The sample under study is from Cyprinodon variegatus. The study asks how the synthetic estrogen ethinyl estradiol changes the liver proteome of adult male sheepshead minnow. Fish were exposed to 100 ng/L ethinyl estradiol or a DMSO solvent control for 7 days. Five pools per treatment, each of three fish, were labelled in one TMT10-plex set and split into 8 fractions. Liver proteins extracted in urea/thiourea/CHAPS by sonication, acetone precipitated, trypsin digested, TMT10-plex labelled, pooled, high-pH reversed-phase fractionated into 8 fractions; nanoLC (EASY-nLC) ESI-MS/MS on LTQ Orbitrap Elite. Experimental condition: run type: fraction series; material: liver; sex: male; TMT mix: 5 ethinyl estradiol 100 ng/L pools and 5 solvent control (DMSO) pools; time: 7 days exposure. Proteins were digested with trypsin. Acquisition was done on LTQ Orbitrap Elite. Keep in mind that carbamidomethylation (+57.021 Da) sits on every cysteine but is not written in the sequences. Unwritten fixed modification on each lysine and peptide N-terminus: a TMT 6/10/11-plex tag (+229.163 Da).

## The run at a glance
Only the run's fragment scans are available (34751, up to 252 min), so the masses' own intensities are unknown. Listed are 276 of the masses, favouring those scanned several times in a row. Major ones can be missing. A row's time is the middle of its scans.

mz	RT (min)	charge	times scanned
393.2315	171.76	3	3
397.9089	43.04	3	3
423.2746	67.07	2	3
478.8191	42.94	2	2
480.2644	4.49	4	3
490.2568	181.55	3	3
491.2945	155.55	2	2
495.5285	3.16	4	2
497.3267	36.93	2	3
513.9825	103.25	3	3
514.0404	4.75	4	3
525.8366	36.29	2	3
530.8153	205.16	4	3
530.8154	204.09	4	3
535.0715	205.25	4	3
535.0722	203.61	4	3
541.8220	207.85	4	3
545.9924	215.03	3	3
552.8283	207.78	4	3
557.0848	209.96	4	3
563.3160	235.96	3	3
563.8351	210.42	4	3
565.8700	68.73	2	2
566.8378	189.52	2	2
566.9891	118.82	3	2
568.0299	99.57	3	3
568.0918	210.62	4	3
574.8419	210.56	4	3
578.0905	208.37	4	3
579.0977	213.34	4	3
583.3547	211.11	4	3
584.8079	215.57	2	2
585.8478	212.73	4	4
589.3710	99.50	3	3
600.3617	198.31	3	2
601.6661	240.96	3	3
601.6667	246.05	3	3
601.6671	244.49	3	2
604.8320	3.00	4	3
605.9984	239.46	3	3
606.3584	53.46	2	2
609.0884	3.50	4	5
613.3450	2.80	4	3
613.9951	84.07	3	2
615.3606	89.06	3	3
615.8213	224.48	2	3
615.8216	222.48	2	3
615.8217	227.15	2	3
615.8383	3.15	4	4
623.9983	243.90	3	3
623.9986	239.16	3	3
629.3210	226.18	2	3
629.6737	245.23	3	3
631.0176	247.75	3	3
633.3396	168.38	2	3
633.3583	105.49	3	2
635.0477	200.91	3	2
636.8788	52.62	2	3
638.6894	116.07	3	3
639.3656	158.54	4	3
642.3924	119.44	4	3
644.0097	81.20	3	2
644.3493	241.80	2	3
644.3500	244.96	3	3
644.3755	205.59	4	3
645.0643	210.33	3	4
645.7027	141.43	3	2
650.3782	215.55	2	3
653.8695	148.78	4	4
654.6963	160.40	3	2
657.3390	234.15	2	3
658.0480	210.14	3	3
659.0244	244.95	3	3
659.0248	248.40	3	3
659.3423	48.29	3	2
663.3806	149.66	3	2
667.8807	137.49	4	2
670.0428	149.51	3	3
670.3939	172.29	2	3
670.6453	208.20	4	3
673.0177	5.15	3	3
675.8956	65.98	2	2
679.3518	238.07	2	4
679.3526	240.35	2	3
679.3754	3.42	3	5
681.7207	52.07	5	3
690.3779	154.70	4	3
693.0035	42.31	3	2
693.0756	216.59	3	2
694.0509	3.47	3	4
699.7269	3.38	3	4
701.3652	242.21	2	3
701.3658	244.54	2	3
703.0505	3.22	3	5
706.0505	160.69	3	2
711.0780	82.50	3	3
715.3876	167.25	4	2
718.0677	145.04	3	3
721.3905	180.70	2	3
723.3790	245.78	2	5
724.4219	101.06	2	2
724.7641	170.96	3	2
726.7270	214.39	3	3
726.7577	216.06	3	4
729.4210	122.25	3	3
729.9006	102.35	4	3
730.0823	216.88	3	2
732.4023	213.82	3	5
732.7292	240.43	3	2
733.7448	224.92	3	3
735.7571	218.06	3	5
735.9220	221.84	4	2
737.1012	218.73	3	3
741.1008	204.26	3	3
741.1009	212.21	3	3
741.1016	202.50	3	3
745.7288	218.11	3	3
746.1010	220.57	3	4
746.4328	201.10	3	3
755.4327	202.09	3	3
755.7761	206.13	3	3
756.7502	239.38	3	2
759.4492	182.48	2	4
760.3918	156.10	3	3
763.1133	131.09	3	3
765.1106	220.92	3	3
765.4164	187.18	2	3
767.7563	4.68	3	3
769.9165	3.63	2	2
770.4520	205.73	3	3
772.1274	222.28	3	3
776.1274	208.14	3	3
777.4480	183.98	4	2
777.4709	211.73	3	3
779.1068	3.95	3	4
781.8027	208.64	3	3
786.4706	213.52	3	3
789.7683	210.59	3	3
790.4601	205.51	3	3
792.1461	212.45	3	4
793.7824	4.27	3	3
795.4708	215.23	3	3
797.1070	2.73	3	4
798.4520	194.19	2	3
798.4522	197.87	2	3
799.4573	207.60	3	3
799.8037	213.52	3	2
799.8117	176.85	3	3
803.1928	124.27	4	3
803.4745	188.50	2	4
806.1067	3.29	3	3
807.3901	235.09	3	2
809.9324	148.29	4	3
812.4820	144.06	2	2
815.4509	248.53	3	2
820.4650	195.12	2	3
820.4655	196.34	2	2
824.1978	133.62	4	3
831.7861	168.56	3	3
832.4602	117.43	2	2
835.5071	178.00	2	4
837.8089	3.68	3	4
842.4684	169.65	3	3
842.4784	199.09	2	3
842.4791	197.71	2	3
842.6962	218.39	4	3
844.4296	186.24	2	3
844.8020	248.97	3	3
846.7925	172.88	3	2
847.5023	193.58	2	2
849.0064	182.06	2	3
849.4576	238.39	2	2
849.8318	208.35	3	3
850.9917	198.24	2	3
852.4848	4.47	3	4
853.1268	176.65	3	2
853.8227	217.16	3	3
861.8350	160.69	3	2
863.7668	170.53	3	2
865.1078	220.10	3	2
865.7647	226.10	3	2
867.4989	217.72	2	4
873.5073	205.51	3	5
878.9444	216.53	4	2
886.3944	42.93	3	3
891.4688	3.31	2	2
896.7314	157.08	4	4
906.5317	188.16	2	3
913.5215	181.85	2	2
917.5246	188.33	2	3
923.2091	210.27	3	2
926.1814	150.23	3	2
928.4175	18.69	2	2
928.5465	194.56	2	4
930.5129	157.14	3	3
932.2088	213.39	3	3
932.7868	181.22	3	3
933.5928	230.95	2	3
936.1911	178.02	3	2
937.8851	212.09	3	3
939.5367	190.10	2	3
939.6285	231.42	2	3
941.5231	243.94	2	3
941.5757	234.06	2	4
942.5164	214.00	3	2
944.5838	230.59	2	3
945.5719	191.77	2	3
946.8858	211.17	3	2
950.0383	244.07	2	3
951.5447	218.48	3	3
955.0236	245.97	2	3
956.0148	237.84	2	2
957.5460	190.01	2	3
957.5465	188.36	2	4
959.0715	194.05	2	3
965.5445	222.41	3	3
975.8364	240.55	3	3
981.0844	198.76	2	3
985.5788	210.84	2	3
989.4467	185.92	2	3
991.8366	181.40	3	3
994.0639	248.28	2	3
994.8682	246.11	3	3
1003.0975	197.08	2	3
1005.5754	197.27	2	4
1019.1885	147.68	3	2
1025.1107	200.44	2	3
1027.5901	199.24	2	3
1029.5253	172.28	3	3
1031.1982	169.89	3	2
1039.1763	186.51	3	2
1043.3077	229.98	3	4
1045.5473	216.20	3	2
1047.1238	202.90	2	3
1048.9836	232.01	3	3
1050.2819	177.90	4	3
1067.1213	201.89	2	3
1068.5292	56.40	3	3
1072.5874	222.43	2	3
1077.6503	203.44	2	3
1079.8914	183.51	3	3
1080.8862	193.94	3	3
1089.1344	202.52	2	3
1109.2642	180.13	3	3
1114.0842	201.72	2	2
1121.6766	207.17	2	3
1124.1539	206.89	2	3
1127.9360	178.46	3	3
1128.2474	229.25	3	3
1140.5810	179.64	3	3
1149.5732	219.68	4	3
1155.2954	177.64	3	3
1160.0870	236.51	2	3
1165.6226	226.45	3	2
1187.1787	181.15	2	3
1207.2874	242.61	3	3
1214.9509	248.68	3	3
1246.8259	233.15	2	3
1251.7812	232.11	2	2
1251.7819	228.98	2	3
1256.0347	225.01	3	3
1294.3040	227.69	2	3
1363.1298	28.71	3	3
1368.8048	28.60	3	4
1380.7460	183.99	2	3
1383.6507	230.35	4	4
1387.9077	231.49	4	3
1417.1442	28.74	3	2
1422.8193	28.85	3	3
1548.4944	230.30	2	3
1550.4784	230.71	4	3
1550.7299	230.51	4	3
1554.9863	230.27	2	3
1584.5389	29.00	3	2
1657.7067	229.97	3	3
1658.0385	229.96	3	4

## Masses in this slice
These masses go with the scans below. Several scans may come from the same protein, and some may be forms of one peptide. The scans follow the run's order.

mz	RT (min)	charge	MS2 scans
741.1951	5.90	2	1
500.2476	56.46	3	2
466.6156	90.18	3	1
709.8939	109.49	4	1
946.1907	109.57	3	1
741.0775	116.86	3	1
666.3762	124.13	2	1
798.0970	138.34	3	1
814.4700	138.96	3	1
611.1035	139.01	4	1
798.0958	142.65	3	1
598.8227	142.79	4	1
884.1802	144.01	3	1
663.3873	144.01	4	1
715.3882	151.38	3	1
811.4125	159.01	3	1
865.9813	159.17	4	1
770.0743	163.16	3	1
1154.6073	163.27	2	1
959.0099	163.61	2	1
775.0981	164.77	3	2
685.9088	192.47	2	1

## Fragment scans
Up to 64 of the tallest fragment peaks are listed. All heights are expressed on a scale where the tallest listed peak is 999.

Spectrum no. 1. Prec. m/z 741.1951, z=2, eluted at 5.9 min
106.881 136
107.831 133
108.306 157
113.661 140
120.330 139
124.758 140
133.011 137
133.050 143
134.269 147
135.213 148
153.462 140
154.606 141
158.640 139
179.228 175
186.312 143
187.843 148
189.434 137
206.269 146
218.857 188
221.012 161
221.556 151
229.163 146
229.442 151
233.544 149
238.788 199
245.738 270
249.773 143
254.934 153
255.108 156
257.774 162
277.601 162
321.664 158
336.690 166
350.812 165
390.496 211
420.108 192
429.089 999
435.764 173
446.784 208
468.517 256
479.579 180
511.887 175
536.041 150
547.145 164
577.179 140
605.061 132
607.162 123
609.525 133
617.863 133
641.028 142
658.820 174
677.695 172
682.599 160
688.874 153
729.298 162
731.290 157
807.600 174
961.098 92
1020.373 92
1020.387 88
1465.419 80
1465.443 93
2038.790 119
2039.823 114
Call: unassigned

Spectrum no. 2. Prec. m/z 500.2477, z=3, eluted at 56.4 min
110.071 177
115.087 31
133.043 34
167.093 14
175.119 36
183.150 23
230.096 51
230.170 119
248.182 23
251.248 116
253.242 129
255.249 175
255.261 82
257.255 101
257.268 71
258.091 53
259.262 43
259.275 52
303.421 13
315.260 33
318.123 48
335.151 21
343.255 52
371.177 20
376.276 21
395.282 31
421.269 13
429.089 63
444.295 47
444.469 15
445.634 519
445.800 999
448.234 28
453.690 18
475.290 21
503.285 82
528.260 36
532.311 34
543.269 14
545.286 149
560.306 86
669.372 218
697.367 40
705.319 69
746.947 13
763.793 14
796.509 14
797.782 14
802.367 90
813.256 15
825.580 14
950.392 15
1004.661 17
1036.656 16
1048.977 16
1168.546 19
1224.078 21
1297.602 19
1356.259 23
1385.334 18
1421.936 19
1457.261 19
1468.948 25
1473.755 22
Call: ICGHPCPICR [99%]
From: Small ribosomal subunit protein mS40 (A0A3Q2FHV8)
Peak identities: 175.12 y1, 335.15 y2, 448.23 y3, 545.29 y4, 705.32 y5, 802.37 y6, 343.26 b1, 503.29 b2, 560.31 b3, 697.37 b4, 318.12 y2-NH3, 528.26 y4-NH3, 315.26 a1, 475.29 a2, 532.31 a3, 669.37 a4, 371.18 int(CPI), 110.07 imm(H), 133.04 imm(C(cam)), 230.17 intact tag

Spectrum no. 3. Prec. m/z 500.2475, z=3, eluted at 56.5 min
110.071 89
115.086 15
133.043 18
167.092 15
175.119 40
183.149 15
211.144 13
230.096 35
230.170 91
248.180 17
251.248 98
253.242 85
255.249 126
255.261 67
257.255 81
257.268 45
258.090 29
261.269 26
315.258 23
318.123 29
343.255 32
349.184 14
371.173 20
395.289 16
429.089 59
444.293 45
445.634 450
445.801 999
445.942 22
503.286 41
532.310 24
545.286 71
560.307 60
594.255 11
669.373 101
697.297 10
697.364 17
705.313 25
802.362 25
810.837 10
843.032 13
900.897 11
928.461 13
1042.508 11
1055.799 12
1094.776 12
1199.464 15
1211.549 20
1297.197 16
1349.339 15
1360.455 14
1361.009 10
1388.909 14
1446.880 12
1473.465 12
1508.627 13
The same precursor as scan 2 and at about the same time. Recurring here: scan 2's b1, b2, b3, b4, y1, y4, y5 and y6.
Call: ICGHPCPICR [99%]
From: Small ribosomal subunit protein mS40 (A0A3Q2FHV8)
Peak identities: 175.12 y1, 545.29 y4, 705.31 y5, 802.36 y6, 343.26 b1, 503.29 b2, 560.31 b3, 697.36 b4, 349.18 b4^2, 318.12 y2-NH3, 315.26 a1, 532.31 a3, 669.37 a4, 110.07 imm(H), 133.04 imm(C(cam)), 230.17 intact tag

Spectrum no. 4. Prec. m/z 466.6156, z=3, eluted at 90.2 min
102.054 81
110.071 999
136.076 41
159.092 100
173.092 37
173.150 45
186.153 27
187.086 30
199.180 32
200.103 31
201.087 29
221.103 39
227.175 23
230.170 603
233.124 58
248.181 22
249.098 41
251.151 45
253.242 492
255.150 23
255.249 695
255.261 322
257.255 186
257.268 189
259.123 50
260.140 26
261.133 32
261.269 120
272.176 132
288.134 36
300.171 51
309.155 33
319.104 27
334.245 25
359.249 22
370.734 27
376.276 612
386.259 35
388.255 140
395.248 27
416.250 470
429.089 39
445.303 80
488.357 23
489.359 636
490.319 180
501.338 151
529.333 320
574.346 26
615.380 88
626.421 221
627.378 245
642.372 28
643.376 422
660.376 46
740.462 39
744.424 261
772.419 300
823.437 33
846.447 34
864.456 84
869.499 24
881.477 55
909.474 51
Call: WINEHLK [98%]
From: Filamin-B-like (A0A3Q2DPS8)
Peak identities: 376.28 y1, 489.36 y2, 626.42 y3, 869.50 y5, 416.25 b1, 529.33 b2, 643.38 b3, 772.42 b4, 909.47 b5, 359.25 y1-NH3, 388.26 a1, 501.34 a2, 615.38 a3, 744.42 a4, 881.48 a5, 251.15 int(HL), 102.05 imm(E), 110.07 imm(H), 159.09 imm(W), 230.17 intact tag

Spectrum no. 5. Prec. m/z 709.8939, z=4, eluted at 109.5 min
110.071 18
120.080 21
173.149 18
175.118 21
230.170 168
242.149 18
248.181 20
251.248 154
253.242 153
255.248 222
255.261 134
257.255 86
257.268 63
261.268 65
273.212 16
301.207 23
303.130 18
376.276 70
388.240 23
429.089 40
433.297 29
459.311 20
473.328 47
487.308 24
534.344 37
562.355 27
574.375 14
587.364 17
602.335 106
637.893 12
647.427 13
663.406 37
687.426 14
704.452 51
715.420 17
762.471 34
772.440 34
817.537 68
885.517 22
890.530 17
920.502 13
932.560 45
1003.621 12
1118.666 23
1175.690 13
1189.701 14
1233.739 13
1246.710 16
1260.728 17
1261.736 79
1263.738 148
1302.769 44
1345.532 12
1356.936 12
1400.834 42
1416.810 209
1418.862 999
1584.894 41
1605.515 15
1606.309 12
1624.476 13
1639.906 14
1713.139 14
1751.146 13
Call: SVLASKEENPANTGFCVTPK [90%]
From: Scavenger receptor class B, member 2c (A0A3Q2D3R5)
Peak identities: 376.28 y1, 473.33 y2, 574.38 y3, 687.43 b5, 587.36 b7^2, 1302.77 b8, 1416.81 b9, 1584.89 b11, 920.50 b14-NH3^2, 120.08 imm(F), 230.17 intact tag

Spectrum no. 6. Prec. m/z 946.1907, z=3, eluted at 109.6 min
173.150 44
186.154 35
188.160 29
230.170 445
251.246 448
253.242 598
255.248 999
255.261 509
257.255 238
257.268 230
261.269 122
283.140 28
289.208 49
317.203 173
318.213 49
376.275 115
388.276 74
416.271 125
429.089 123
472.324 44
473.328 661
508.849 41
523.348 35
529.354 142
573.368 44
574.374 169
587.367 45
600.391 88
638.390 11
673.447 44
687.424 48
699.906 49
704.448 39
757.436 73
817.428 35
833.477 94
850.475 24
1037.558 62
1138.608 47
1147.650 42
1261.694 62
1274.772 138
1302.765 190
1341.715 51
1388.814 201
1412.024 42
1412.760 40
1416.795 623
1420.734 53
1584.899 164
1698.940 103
The same neutral mass as scan 5, in a different charge state and at about the same time. Recurring here: that scan's b5, b7^2, b8, b9, b11, y1, y2 and y3.
Call: SVLASKEENPANTGFCVTPK [99%]
From: Scavenger receptor class B, member 2c (A0A3Q2D3R5)
Peak identities: 376.28 y1, 473.33 y2, 574.37 y3, 673.45 y4, 833.48 y5, 1037.56 y7, 1138.61 y8, 1420.73 y11, 317.20 b1, 416.27 b2, 529.35 b3, 600.39 b4, 687.42 b5, 587.37 b7^2, 1302.77 b8, 1416.80 b9, 757.44 b10^2, 1584.90 b11, 1698.94 b12, 699.91 b9-H2O^2, 289.21 a1, 388.28 a2, 1274.77 a8, 1388.81 a9, 283.14 int(NPA), 230.17 intact tag

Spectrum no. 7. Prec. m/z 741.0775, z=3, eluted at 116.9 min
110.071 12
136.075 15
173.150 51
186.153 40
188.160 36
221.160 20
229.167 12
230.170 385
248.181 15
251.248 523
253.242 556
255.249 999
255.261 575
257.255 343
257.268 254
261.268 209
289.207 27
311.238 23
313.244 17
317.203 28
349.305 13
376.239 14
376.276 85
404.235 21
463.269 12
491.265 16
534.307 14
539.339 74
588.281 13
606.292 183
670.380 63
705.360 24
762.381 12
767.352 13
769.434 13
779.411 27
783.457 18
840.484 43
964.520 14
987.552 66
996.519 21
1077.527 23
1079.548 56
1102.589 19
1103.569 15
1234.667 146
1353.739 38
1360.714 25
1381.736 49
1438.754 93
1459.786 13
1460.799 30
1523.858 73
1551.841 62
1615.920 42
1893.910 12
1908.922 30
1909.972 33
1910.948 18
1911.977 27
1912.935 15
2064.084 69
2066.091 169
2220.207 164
Call: SSSDVGKDFGLMYK [99%]
From: Scavenger receptor class B, member 2c (A0A3Q2D3R5)
Peak identities: 376.28 y1, 539.34 y2, 670.38 y3, 783.46 y4, 840.48 y5, 987.55 y6, 1102.59 y7, 1615.92 y10, 317.20 b1, 404.24 b2, 491.27 b3, 606.29 b4, 705.36 b5, 762.38 b6, 1234.67 b8, 1381.74 b9, 1438.75 b10, 1551.84 b11, 588.28 b4-H2O, 289.21 a1, 376.24 a2, 463.27 a3, 1353.74 a9, 136.08 imm(Y), 230.17 intact tag

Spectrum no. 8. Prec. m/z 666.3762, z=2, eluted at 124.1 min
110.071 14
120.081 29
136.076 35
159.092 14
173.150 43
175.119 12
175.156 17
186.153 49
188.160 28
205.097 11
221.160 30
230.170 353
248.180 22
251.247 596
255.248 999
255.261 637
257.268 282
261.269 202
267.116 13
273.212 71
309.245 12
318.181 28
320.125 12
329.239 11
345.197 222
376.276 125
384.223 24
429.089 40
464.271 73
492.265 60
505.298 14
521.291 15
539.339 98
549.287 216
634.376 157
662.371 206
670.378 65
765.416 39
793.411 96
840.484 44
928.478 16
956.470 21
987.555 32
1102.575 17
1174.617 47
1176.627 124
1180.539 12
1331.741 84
Compared with scan 7, the neutral mass is about 889.47 Da lighter. The peaks in common include scan 7's y1, y2, y3, y5 and y6. Moved by the same mass: scan 7's b8 to 345.20 (b1 here), b9 to 492.27 (b2 here), b10 to 549.29 (b3 here), b11 to 662.37 (b4 here).
Call: DFGLMYK [99%]
From: Scavenger receptor class B, member 2c (A0A3Q2D3R5)
Peak identities: 376.28 y1, 539.34 y2, 670.38 y3, 840.48 y5, 987.56 y6, 345.20 b1, 492.27 b2, 549.29 b3, 662.37 b4, 793.41 b5, 956.47 b6, 464.27 a2, 521.29 a3, 634.38 a4, 765.42 a5, 928.48 a6, 1331.74 precursor, 318.18 int(FGL), 120.08 imm(F), 136.08 imm(Y), 230.17 intact tag

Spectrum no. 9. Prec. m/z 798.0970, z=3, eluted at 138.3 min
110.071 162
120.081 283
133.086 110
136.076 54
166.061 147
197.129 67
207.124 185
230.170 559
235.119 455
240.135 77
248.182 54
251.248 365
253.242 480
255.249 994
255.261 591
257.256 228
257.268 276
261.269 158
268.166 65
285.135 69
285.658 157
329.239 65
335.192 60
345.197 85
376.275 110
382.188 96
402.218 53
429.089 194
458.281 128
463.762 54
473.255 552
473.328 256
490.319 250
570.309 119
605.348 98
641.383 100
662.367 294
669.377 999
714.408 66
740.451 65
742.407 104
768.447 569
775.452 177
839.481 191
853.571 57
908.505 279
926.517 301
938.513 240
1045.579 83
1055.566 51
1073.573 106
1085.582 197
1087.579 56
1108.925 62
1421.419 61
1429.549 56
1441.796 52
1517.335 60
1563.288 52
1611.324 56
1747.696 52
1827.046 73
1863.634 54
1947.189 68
Call: N[Deamidated]GAPVVASFPHFYLGDNK [99%]
From: Scavenger receptor class B, member 2c (A0A3Q2D3R5)
Peak identities: 376.28 y1, 490.32 y2, 605.35 y3, 662.37 y4, 775.45 y5, 938.51 y6, 1085.58 y7, 345.20 b1, 402.22 b2, 473.26 b3, 570.31 b4, 669.38 b5, 768.45 b6, 839.48 b7, 926.52 b8, 1073.57 b9, 908.51 b8-H2O, 1055.57 b9-H2O, 641.38 a5, 740.45 a6, 197.13 int(PV), 207.12 int(PH-CO), 235.12 int(PH), 268.17 int(APV), 285.14 int(HF), 382.19 int(FPH), 110.07 imm(H), 120.08 imm(F), 136.08 imm(Y), 230.17 intact tag

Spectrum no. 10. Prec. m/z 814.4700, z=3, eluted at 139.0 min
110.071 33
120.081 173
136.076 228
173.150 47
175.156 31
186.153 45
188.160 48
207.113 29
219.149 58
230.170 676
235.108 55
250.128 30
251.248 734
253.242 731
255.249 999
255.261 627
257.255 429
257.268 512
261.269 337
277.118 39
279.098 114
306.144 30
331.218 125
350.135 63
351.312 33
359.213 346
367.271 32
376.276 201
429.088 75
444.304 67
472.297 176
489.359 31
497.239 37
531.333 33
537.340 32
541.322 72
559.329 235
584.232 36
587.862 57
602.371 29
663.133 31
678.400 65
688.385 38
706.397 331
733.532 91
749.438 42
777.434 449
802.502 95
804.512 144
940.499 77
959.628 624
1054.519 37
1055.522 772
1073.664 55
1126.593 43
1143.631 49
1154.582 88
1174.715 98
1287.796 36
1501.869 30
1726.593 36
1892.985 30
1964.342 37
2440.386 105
Call: EISFAYDVLTNPEKK [99%]
From: DnaJ homolog subfamily A member 2 (DNAJA2, A0A3Q2C745)
Peak identities: 376.28 y1, 733.53 y2, 367.27 y2^2, 959.63 y4, 1073.66 y5, 537.34 y5^2, 1174.72 y6, 587.86 y6^2, 1287.80 y7, 359.21 b1, 472.30 b2, 559.33 b3, 706.40 b4, 777.43 b5, 940.50 b6, 1055.52 b7, 541.32 b3-H2O, 688.39 b4-H2O, 331.22 a1, 444.30 a2, 531.33 a3, 678.40 a4, 749.44 a5, 207.11 int(SF-CO), 235.11 int(SF), 279.10 int(YD), 306.14 int(SFA), 350.14 int(AYD), 120.08 imm(F), 136.08 imm(Y), 230.17 intact tag

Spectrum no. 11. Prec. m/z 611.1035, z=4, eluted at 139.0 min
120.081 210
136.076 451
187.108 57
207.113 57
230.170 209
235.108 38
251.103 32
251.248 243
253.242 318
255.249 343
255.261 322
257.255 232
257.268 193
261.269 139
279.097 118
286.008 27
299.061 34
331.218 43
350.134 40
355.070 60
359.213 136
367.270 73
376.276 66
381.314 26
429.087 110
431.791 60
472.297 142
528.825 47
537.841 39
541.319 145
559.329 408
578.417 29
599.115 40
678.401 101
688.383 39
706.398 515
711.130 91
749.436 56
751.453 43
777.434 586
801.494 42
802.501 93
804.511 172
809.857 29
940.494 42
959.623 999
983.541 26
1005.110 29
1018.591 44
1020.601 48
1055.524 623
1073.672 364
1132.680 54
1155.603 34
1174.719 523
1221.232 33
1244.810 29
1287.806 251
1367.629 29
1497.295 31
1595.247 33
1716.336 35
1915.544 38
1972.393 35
The same neutral mass as scan 10, at another charge and at about the same time. Shared peaks include that scan's b6, b7, y1, y2^2, y4, y5, y6 and y7.
Call: EISFAYDVLTNPEKK [99%]
From: DnaJ homolog subfamily A member 2 (DNAJA2, A0A3Q2C745)
Peak identities: 376.28 y1, 367.27 y2^2, 431.79 y3^2, 959.62 y4, 1073.67 y5, 1174.72 y6, 1287.81 y7, 751.45 y9^2, 359.21 b1, 472.30 b2, 559.33 b3, 706.40 b4, 777.43 b5, 940.49 b6, 1055.52 b7, 528.83 y5-NH3^2, 541.32 b3-H2O, 688.38 b4-H2O, 331.22 a1, 678.40 a4, 749.44 a5, 207.11 int(SF-CO), 235.11 int(SF), 251.10 int(YD-CO), 279.10 int(YD), 350.13 int(AYD), 120.08 imm(F), 136.08 imm(Y), 230.17 intact tag

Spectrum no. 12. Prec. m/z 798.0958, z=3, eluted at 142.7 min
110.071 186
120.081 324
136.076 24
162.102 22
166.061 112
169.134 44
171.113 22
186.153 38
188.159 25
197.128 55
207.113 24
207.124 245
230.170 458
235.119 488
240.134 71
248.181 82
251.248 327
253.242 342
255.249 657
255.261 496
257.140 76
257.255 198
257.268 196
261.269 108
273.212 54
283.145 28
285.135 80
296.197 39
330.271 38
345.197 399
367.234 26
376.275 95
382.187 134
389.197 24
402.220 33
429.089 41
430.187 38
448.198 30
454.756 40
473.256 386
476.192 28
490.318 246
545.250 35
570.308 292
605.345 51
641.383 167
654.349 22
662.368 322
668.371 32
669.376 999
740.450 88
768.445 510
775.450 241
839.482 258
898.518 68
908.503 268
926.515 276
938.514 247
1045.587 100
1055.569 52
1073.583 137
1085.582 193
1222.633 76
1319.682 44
The same precursor as scan 9, but 4 min later. Shared peaks include that scan's b9, y1, y2, y3, y4, y5, y6 and y7.
Call: N[Deamidated]GAPVVASFPHFYLGDNK [99%]
From: Scavenger receptor class B, member 2c (A0A3Q2D3R5)
Peak identities: 376.28 y1, 490.32 y2, 605.35 y3, 662.37 y4, 775.45 y5, 938.51 y6, 1085.58 y7, 1222.63 y8, 1319.68 y9, 345.20 b1, 402.22 b2, 473.26 b3, 570.31 b4, 669.38 b5, 768.45 b6, 839.48 b7, 926.52 b8, 1073.58 b9, 654.35 b11^2, 908.50 b8-H2O, 1055.57 b9-H2O, 641.38 a5, 740.45 a6, 898.52 a8, 1045.59 a9, 169.13 int(PV-CO), 171.11 int(VA), 197.13 int(PV), 207.12 int(PH-CO), 235.12 int(PH), 257.14 int(HF-CO), 285.14 int(HF), 296.20 int(PVV), 367.23 int(APVV), 382.19 int(FPH), 448.20 int(HFY), 545.25 int(PHFY), 110.07 imm(H), 120.08 imm(F), 136.08 imm(Y), 230.17 intact tag

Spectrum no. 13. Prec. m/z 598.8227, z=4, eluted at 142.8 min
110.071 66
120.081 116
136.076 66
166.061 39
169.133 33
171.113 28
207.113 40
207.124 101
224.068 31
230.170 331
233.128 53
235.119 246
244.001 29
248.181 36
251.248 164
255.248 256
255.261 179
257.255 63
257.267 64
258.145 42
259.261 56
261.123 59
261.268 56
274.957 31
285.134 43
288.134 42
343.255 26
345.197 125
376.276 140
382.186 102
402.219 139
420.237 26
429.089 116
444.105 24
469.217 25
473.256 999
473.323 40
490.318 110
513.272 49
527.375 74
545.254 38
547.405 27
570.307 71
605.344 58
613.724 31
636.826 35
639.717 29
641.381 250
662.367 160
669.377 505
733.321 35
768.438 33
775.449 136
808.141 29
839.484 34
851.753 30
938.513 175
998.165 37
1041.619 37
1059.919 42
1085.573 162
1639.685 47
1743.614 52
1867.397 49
The same neutral mass as scan 12, in a different charge state and at about the same time. Shared peaks include scan 12's b7, y1, y2, y3, y4, y5, y6 and y7.
Call: N[Deamidated]GAPVVASFPHFYLGDNK [99%]
From: Scavenger receptor class B, member 2c (A0A3Q2D3R5)
Peak identities: 376.28 y1, 490.32 y2, 605.34 y3, 662.37 y4, 775.45 y5, 938.51 y6, 1085.57 y7, 345.20 b1, 402.22 b2, 473.26 b3, 570.31 b4, 669.38 b5, 768.44 b6, 839.48 b7, 641.38 a5, 171.11 int(VA), 207.12 int(PH-CO), 235.12 int(PH), 258.15 int(VAS), 285.13 int(HF), 382.19 int(FPH), 469.22 int(SFPH), 545.25 int(PHFY), 110.07 imm(H), 120.08 imm(F), 136.08 imm(Y), 230.17 intact tag

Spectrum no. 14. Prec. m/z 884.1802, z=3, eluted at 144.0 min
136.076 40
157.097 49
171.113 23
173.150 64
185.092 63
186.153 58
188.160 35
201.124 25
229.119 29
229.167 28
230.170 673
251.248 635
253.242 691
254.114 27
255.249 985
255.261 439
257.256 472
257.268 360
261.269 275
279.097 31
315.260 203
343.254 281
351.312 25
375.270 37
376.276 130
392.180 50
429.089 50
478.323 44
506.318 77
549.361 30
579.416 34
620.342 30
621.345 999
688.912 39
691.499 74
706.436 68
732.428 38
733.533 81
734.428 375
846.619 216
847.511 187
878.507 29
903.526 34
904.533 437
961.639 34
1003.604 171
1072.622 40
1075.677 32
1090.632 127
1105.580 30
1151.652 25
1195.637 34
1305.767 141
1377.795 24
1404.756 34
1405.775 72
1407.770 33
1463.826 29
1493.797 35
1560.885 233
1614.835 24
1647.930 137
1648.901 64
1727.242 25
Call: LYDILGVSPSATENDLKK [99%]
From: DnaJ homolog subfamily A member 2 (DNAJA2, A0A3Q2C745)
Peak identities: 376.28 y1, 733.53 y2, 846.62 y3, 961.64 y4, 1075.68 y5, 1305.77 y7, 688.91 y8^2, 732.43 y9^2, 1560.89 y10, 1647.93 y11, 343.25 b1, 506.32 b2, 621.35 b3, 734.43 b4, 847.51 b5, 904.53 b6, 1003.60 b7, 1090.63 b8, 1072.62 b8-H2O, 315.26 a1, 478.32 a2, 706.44 a4, 878.51 precursor-NH3^3, 157.10 int(GV), 171.11 int(LG), 185.09 int(SP), 201.12 int(DI-CO), 229.12 int(DI), 279.10 int(YD), 392.18 int(YDI), 136.08 imm(Y), 230.17 intact tag

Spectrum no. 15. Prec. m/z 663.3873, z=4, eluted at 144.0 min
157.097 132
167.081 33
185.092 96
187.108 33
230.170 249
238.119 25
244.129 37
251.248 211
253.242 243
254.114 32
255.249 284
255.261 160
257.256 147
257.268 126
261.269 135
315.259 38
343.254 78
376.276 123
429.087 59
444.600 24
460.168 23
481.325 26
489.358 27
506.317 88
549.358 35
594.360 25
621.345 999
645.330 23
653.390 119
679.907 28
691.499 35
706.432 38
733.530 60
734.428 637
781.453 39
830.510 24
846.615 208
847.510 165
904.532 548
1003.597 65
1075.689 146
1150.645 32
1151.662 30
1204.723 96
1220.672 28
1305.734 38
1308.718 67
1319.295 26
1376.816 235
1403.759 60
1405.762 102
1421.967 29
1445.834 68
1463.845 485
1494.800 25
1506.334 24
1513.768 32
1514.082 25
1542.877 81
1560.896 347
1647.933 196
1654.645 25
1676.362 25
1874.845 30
The same neutral mass as scan 14, at another charge and at about the same time. The peaks in common include scan 14's b6, b7, y1, y2, y3, y5, y10 and y11.
Call: LYDILGVSPSATENDLKK [99%]
From: DnaJ homolog subfamily A member 2 (DNAJA2, A0A3Q2C745)
Peak identities: 376.28 y1, 733.53 y2, 846.62 y3, 481.33 y4^2, 1075.69 y5, 1204.72 y6, 653.39 y7^2, 1376.82 y8, 1463.85 y9, 1560.90 y10, 1647.93 y11, 343.25 b1, 506.32 b2, 621.35 b3, 734.43 b4, 847.51 b5, 904.53 b6, 1003.60 b7, 594.36 y6-NH3^2, 679.91 y8-H2O^2, 1445.83 y9-H2O, 1542.88 y10-H2O, 315.26 a1, 706.43 a4, 157.10 int(GV), 167.08 int(SP-H2O), 185.09 int(SP), 187.11 int(VS), 244.13 int(GVS), 460.17 int(TEND), 230.17 intact tag

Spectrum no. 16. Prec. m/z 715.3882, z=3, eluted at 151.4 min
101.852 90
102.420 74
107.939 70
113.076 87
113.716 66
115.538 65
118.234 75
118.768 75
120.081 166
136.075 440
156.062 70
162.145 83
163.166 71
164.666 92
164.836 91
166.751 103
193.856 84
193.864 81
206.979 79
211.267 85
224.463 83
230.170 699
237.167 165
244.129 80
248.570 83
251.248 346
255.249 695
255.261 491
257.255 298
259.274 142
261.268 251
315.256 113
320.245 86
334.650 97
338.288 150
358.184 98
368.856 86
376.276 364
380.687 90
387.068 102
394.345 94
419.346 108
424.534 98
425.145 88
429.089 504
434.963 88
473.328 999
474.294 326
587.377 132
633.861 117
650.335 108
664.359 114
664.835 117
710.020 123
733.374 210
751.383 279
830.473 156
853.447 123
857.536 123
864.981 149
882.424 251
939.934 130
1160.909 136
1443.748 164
Call: TMTSTMLGVYLEDPK [60%]
From: GTP cyclohydrolase 1 (A0A3Q2DST5), if the peptide is right
Peak identities: 376.28 y1, 473.33 y2, 237.17 y2^2, 830.47 y5, 650.34 b4, 751.38 b5, 882.42 b6, 733.37 b5-H2O, 136.08 imm(Y), 230.17 intact tag

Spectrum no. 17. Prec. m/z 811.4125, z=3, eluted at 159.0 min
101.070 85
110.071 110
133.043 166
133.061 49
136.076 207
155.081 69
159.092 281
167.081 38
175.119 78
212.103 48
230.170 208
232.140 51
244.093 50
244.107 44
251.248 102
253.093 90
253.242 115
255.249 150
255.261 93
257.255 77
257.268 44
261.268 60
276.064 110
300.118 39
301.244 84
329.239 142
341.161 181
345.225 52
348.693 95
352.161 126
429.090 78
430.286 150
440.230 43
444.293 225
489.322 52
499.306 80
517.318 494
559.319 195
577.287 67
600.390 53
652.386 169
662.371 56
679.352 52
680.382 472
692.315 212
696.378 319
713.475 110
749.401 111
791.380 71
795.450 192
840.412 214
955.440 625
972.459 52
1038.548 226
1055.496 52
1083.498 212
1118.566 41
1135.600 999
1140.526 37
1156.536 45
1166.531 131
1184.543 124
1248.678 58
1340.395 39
Call: VTSYCDQTLPGWVHDVLGR [99%]
From: Dipeptidyl peptidase 1 (A0A3Q2G0X3)
Peak identities: 175.12 y1, 232.14 y2, 345.23 y3, 444.29 y4, 559.32 y5, 696.38 y6, 348.69 y6^2, 795.45 y7, 1038.55 y9, 1135.60 y10, 1248.68 y11, 329.24 b1, 430.29 b2, 517.32 b3, 680.38 b4, 840.41 b5, 955.44 b6, 1083.50 b7, 1184.54 b8, 679.35 y6-NH3, 1118.57 y10-NH3, 499.31 b3-H2O, 662.37 b4-H2O, 1166.53 b8-H2O, 301.24 a1, 489.32 a3, 652.39 a4, 1055.50 a7, 155.08 int(PG), 244.09 int(DQ), 244.11 int(GW), 253.09 int(HD), 276.06 int(CD), 341.16 int(PGW), 352.16 int(VHD), 440.23 int(PGWV), 577.29 int(PGWVH), 692.32 int(PGWVHD), 101.07 imm(Q), 110.07 imm(H), 133.04 imm(C(cam)), 136.08 imm(Y), 159.09 imm(W), 230.17 intact tag

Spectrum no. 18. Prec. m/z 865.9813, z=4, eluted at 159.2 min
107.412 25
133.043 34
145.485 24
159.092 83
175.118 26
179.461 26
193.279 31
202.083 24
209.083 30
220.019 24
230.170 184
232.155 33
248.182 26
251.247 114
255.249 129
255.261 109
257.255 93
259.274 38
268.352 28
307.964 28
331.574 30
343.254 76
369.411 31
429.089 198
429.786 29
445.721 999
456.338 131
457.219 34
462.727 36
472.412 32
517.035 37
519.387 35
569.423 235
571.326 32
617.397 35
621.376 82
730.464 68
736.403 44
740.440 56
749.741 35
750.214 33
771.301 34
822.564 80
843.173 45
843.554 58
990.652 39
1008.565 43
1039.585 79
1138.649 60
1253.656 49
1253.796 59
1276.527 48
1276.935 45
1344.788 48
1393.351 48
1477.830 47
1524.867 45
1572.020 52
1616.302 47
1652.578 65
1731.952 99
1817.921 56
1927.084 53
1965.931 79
Call: LILPVGPAGGNQMLEQYDKLEDGSTK [90%]
From: Protein-L-isoaspartate(D-aspartate) O-methyltransferase (A0A3Q2DG77)
Peak identities: 621.38 y4, 736.40 y5, 343.25 b1, 456.34 b2, 569.42 b3, 822.56 b6, 990.65 b8, 1477.83 b13, 230.17 intact tag

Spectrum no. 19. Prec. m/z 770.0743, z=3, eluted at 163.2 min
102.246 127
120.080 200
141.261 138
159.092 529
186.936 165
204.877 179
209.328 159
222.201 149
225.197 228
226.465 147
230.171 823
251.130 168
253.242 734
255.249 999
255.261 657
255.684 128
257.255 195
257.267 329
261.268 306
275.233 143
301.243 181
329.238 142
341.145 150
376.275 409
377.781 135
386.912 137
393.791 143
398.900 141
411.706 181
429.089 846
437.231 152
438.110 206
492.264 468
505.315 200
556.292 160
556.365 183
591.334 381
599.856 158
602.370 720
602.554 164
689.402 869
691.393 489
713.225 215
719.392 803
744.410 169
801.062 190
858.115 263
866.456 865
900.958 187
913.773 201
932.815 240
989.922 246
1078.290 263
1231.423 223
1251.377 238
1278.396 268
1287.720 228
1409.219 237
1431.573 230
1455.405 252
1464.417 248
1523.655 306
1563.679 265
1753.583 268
Call: FDVQFPENNWISPEK [99%]
From: DnaJ homolog subfamily A member 2 (DNAJA2, A0A3Q2C745)
Peak identities: 376.28 y1, 505.32 y2, 602.37 y3, 689.40 y4, 492.26 b2, 591.33 b3, 719.39 b4, 866.46 b5, 691.39 a4, 341.15 int(PEN), 120.08 imm(F), 159.09 imm(W), 230.17 intact tag

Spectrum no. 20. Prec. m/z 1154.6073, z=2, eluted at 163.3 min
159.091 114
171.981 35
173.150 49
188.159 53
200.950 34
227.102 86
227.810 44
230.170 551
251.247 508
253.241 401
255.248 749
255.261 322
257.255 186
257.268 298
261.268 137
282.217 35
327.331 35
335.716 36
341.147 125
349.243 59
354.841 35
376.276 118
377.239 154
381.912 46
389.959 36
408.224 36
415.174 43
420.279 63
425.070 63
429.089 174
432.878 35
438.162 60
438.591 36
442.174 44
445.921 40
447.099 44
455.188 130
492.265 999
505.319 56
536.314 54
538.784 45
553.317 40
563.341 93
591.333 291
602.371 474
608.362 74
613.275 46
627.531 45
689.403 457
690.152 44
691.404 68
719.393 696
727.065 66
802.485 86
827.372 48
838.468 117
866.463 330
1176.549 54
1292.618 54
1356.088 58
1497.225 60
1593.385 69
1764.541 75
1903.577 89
The same neutral mass as scan 19, at another charge and at about the same time. Recurring here: that scan's b2, b3, b4, b5, y1, y2, y3 and y4.
Call: FDVQFPENNWISPEK [99%]
From: DnaJ homolog subfamily A member 2 (DNAJA2, A0A3Q2C745)
Peak identities: 376.28 y1, 505.32 y2, 602.37 y3, 689.40 y4, 802.49 y5, 377.24 b1, 492.27 b2, 591.33 b3, 719.39 b4, 866.46 b5, 349.24 a1, 563.34 a3, 838.47 a5, 227.10 int(PE), 341.15 int(PEN), 415.17 int(NNW), 455.19 int(PENN), 159.09 imm(W), 230.17 intact tag

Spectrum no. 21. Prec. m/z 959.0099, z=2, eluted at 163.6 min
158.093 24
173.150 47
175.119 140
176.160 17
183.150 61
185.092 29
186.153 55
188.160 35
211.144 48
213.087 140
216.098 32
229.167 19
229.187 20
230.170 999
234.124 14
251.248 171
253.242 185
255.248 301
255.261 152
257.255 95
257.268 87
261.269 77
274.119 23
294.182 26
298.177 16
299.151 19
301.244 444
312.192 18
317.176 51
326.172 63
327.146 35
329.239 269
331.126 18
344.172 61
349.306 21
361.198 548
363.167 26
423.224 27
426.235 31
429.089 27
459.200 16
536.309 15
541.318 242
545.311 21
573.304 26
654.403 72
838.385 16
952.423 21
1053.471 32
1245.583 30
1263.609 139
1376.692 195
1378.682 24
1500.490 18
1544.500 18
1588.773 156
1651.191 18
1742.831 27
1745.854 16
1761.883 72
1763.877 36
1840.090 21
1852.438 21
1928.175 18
Call: VPDLPITNFSQDWR [99%]
From: Filamin-B-like (A0A3Q2DPS8)
Peak identities: 175.12 y1, 361.20 y2, 838.39 y6, 952.42 y7, 1053.47 y8, 1263.61 y10, 1376.69 y11, 1588.77 y13, 329.24 b1, 541.32 b3, 654.40 b4, 158.09 y1-NH3, 344.17 y2-NH3, 459.20 y3-NH3, 301.24 a1, 183.15 int(LP-CO), 185.09 int(PD-CO), 211.14 int(LP), 213.09 int(PD), 216.10 int(TN), 294.18 int(PIT-H2O), 312.19 int(PIT), 326.17 int(PDL), 331.13 int(SQD), 363.17 int(TNF), 423.22 int(PDLP), 426.24 int(PITN), 536.31 int(PDLPI), 573.30 int(PITNF), 230.17 intact tag

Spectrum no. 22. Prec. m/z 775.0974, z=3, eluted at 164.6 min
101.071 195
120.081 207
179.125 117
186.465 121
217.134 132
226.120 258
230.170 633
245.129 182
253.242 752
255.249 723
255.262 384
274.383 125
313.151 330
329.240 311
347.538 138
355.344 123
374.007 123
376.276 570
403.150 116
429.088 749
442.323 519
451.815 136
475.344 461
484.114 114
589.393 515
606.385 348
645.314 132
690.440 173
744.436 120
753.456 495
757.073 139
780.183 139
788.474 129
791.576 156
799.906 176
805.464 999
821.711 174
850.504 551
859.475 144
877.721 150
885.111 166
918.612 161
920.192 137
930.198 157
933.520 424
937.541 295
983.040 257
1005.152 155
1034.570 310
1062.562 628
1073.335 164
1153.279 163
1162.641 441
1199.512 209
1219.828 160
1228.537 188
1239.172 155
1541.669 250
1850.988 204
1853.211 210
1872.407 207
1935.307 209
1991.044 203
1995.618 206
Call: VLFTDQEVPQSPFMVK [99%]
From: Filamin-B-like (A0A3Q2DPS8)
Peak identities: 376.28 y1, 475.34 y2, 606.39 y3, 753.46 y4, 850.50 y5, 937.54 y6, 1162.64 y8, 329.24 b1, 442.32 b2, 589.39 b3, 690.44 b4, 805.46 b5, 933.52 b6, 1062.56 b7, 1034.57 a7, 313.15 int(PQS), 101.07 imm(Q), 120.08 imm(F), 230.17 intact tag

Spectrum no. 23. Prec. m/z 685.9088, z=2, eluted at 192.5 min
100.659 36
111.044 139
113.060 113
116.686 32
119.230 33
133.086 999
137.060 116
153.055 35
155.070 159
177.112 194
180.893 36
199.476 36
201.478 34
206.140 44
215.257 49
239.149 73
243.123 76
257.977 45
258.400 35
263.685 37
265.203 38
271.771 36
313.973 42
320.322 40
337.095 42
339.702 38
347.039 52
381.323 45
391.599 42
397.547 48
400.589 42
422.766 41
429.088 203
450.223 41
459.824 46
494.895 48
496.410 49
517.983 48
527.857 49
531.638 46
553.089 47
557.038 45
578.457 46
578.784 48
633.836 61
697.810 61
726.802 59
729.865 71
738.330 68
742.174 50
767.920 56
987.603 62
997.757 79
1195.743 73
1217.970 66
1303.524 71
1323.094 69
Call: no confident match

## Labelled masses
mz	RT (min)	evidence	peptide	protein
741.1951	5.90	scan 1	unassigned	-
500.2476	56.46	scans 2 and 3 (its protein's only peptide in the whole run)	ICGHPCPICR	Small ribosomal subunit protein mS40 (A0A3Q2FHV8) (rests on one peptide)
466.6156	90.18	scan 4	WINEHLK	Filamin-B-like (A0A3Q2DPS8)
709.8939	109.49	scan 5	SVLASKEENPANTGFCVTPK	Scavenger receptor class B, member 2c (A0A3Q2D3R5)
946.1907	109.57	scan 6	SVLASKEENPANTGFCVTPK	Scavenger receptor class B, member 2c (A0A3Q2D3R5)
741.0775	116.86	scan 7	SSSDVGKDFGLMYK	Scavenger receptor class B, member 2c (A0A3Q2D3R5)
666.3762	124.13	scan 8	DFGLMYK	Scavenger receptor class B, member 2c (A0A3Q2D3R5)
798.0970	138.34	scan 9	N[Deamidated]GAPVVASFPHFYLGDNK	Scavenger receptor class B, member 2c (A0A3Q2D3R5)
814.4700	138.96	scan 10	EISFAYDVLTNPEKK	DNAJA2
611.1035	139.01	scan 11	EISFAYDVLTNPEKK	DNAJA2
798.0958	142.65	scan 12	N[Deamidated]GAPVVASFPHFYLGDNK	Scavenger receptor class B, member 2c (A0A3Q2D3R5)
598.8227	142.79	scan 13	N[Deamidated]GAPVVASFPHFYLGDNK	Scavenger receptor class B, member 2c (A0A3Q2D3R5)
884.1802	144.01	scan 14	LYDILGVSPSATENDLKK	DNAJA2
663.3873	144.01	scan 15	LYDILGVSPSATENDLKK	DNAJA2
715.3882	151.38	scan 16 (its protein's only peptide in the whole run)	TMTSTMLGVYLEDPK (uncertain)	GTP cyclohydrolase 1 (A0A3Q2DST5), if the peptide is right (rests on one peptide)
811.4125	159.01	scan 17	VTSYCDQTLPGWVHDVLGR	Dipeptidyl peptidase 1 (A0A3Q2G0X3)
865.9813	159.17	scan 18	LILPVGPAGGNQMLEQYDKLEDGSTK	Protein-L-isoaspartate(D-aspartate) O-methyltransferase (A0A3Q2DG77)
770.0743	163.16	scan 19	FDVQFPENNWISPEK	DNAJA2
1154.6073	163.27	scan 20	FDVQFPENNWISPEK	DNAJA2
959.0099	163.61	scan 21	VPDLPITNFSQDWR	Filamin-B-like (A0A3Q2DPS8)
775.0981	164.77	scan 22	VLFTDQEVPQSPFMVK	Filamin-B-like (A0A3Q2DPS8)
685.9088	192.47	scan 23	unassigned	-

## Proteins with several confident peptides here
- Scans 4, 21 and 22: 3 peptides of Filamin-B-like (A0A3Q2DPS8). These scans cover residues 25-31, 153-166 and 823-838 of its 2387 residues.
- Scans 5, 6, 7, 8, 9, 12 and 13: 4 peptides of Scavenger receptor class B, member 2c (A0A3Q2D3R5). These scans cover residues 192-205, 301-320 and 335-352 of its 514 residues.
- Scans 10, 11, 14, 15, 19 and 20: 3 peptides of DnaJ homolog subfamily A member 2 (DNAJA2, A0A3Q2C745). These scans cover residues 9-26, 49-63 and 335-349 of its 413 residues.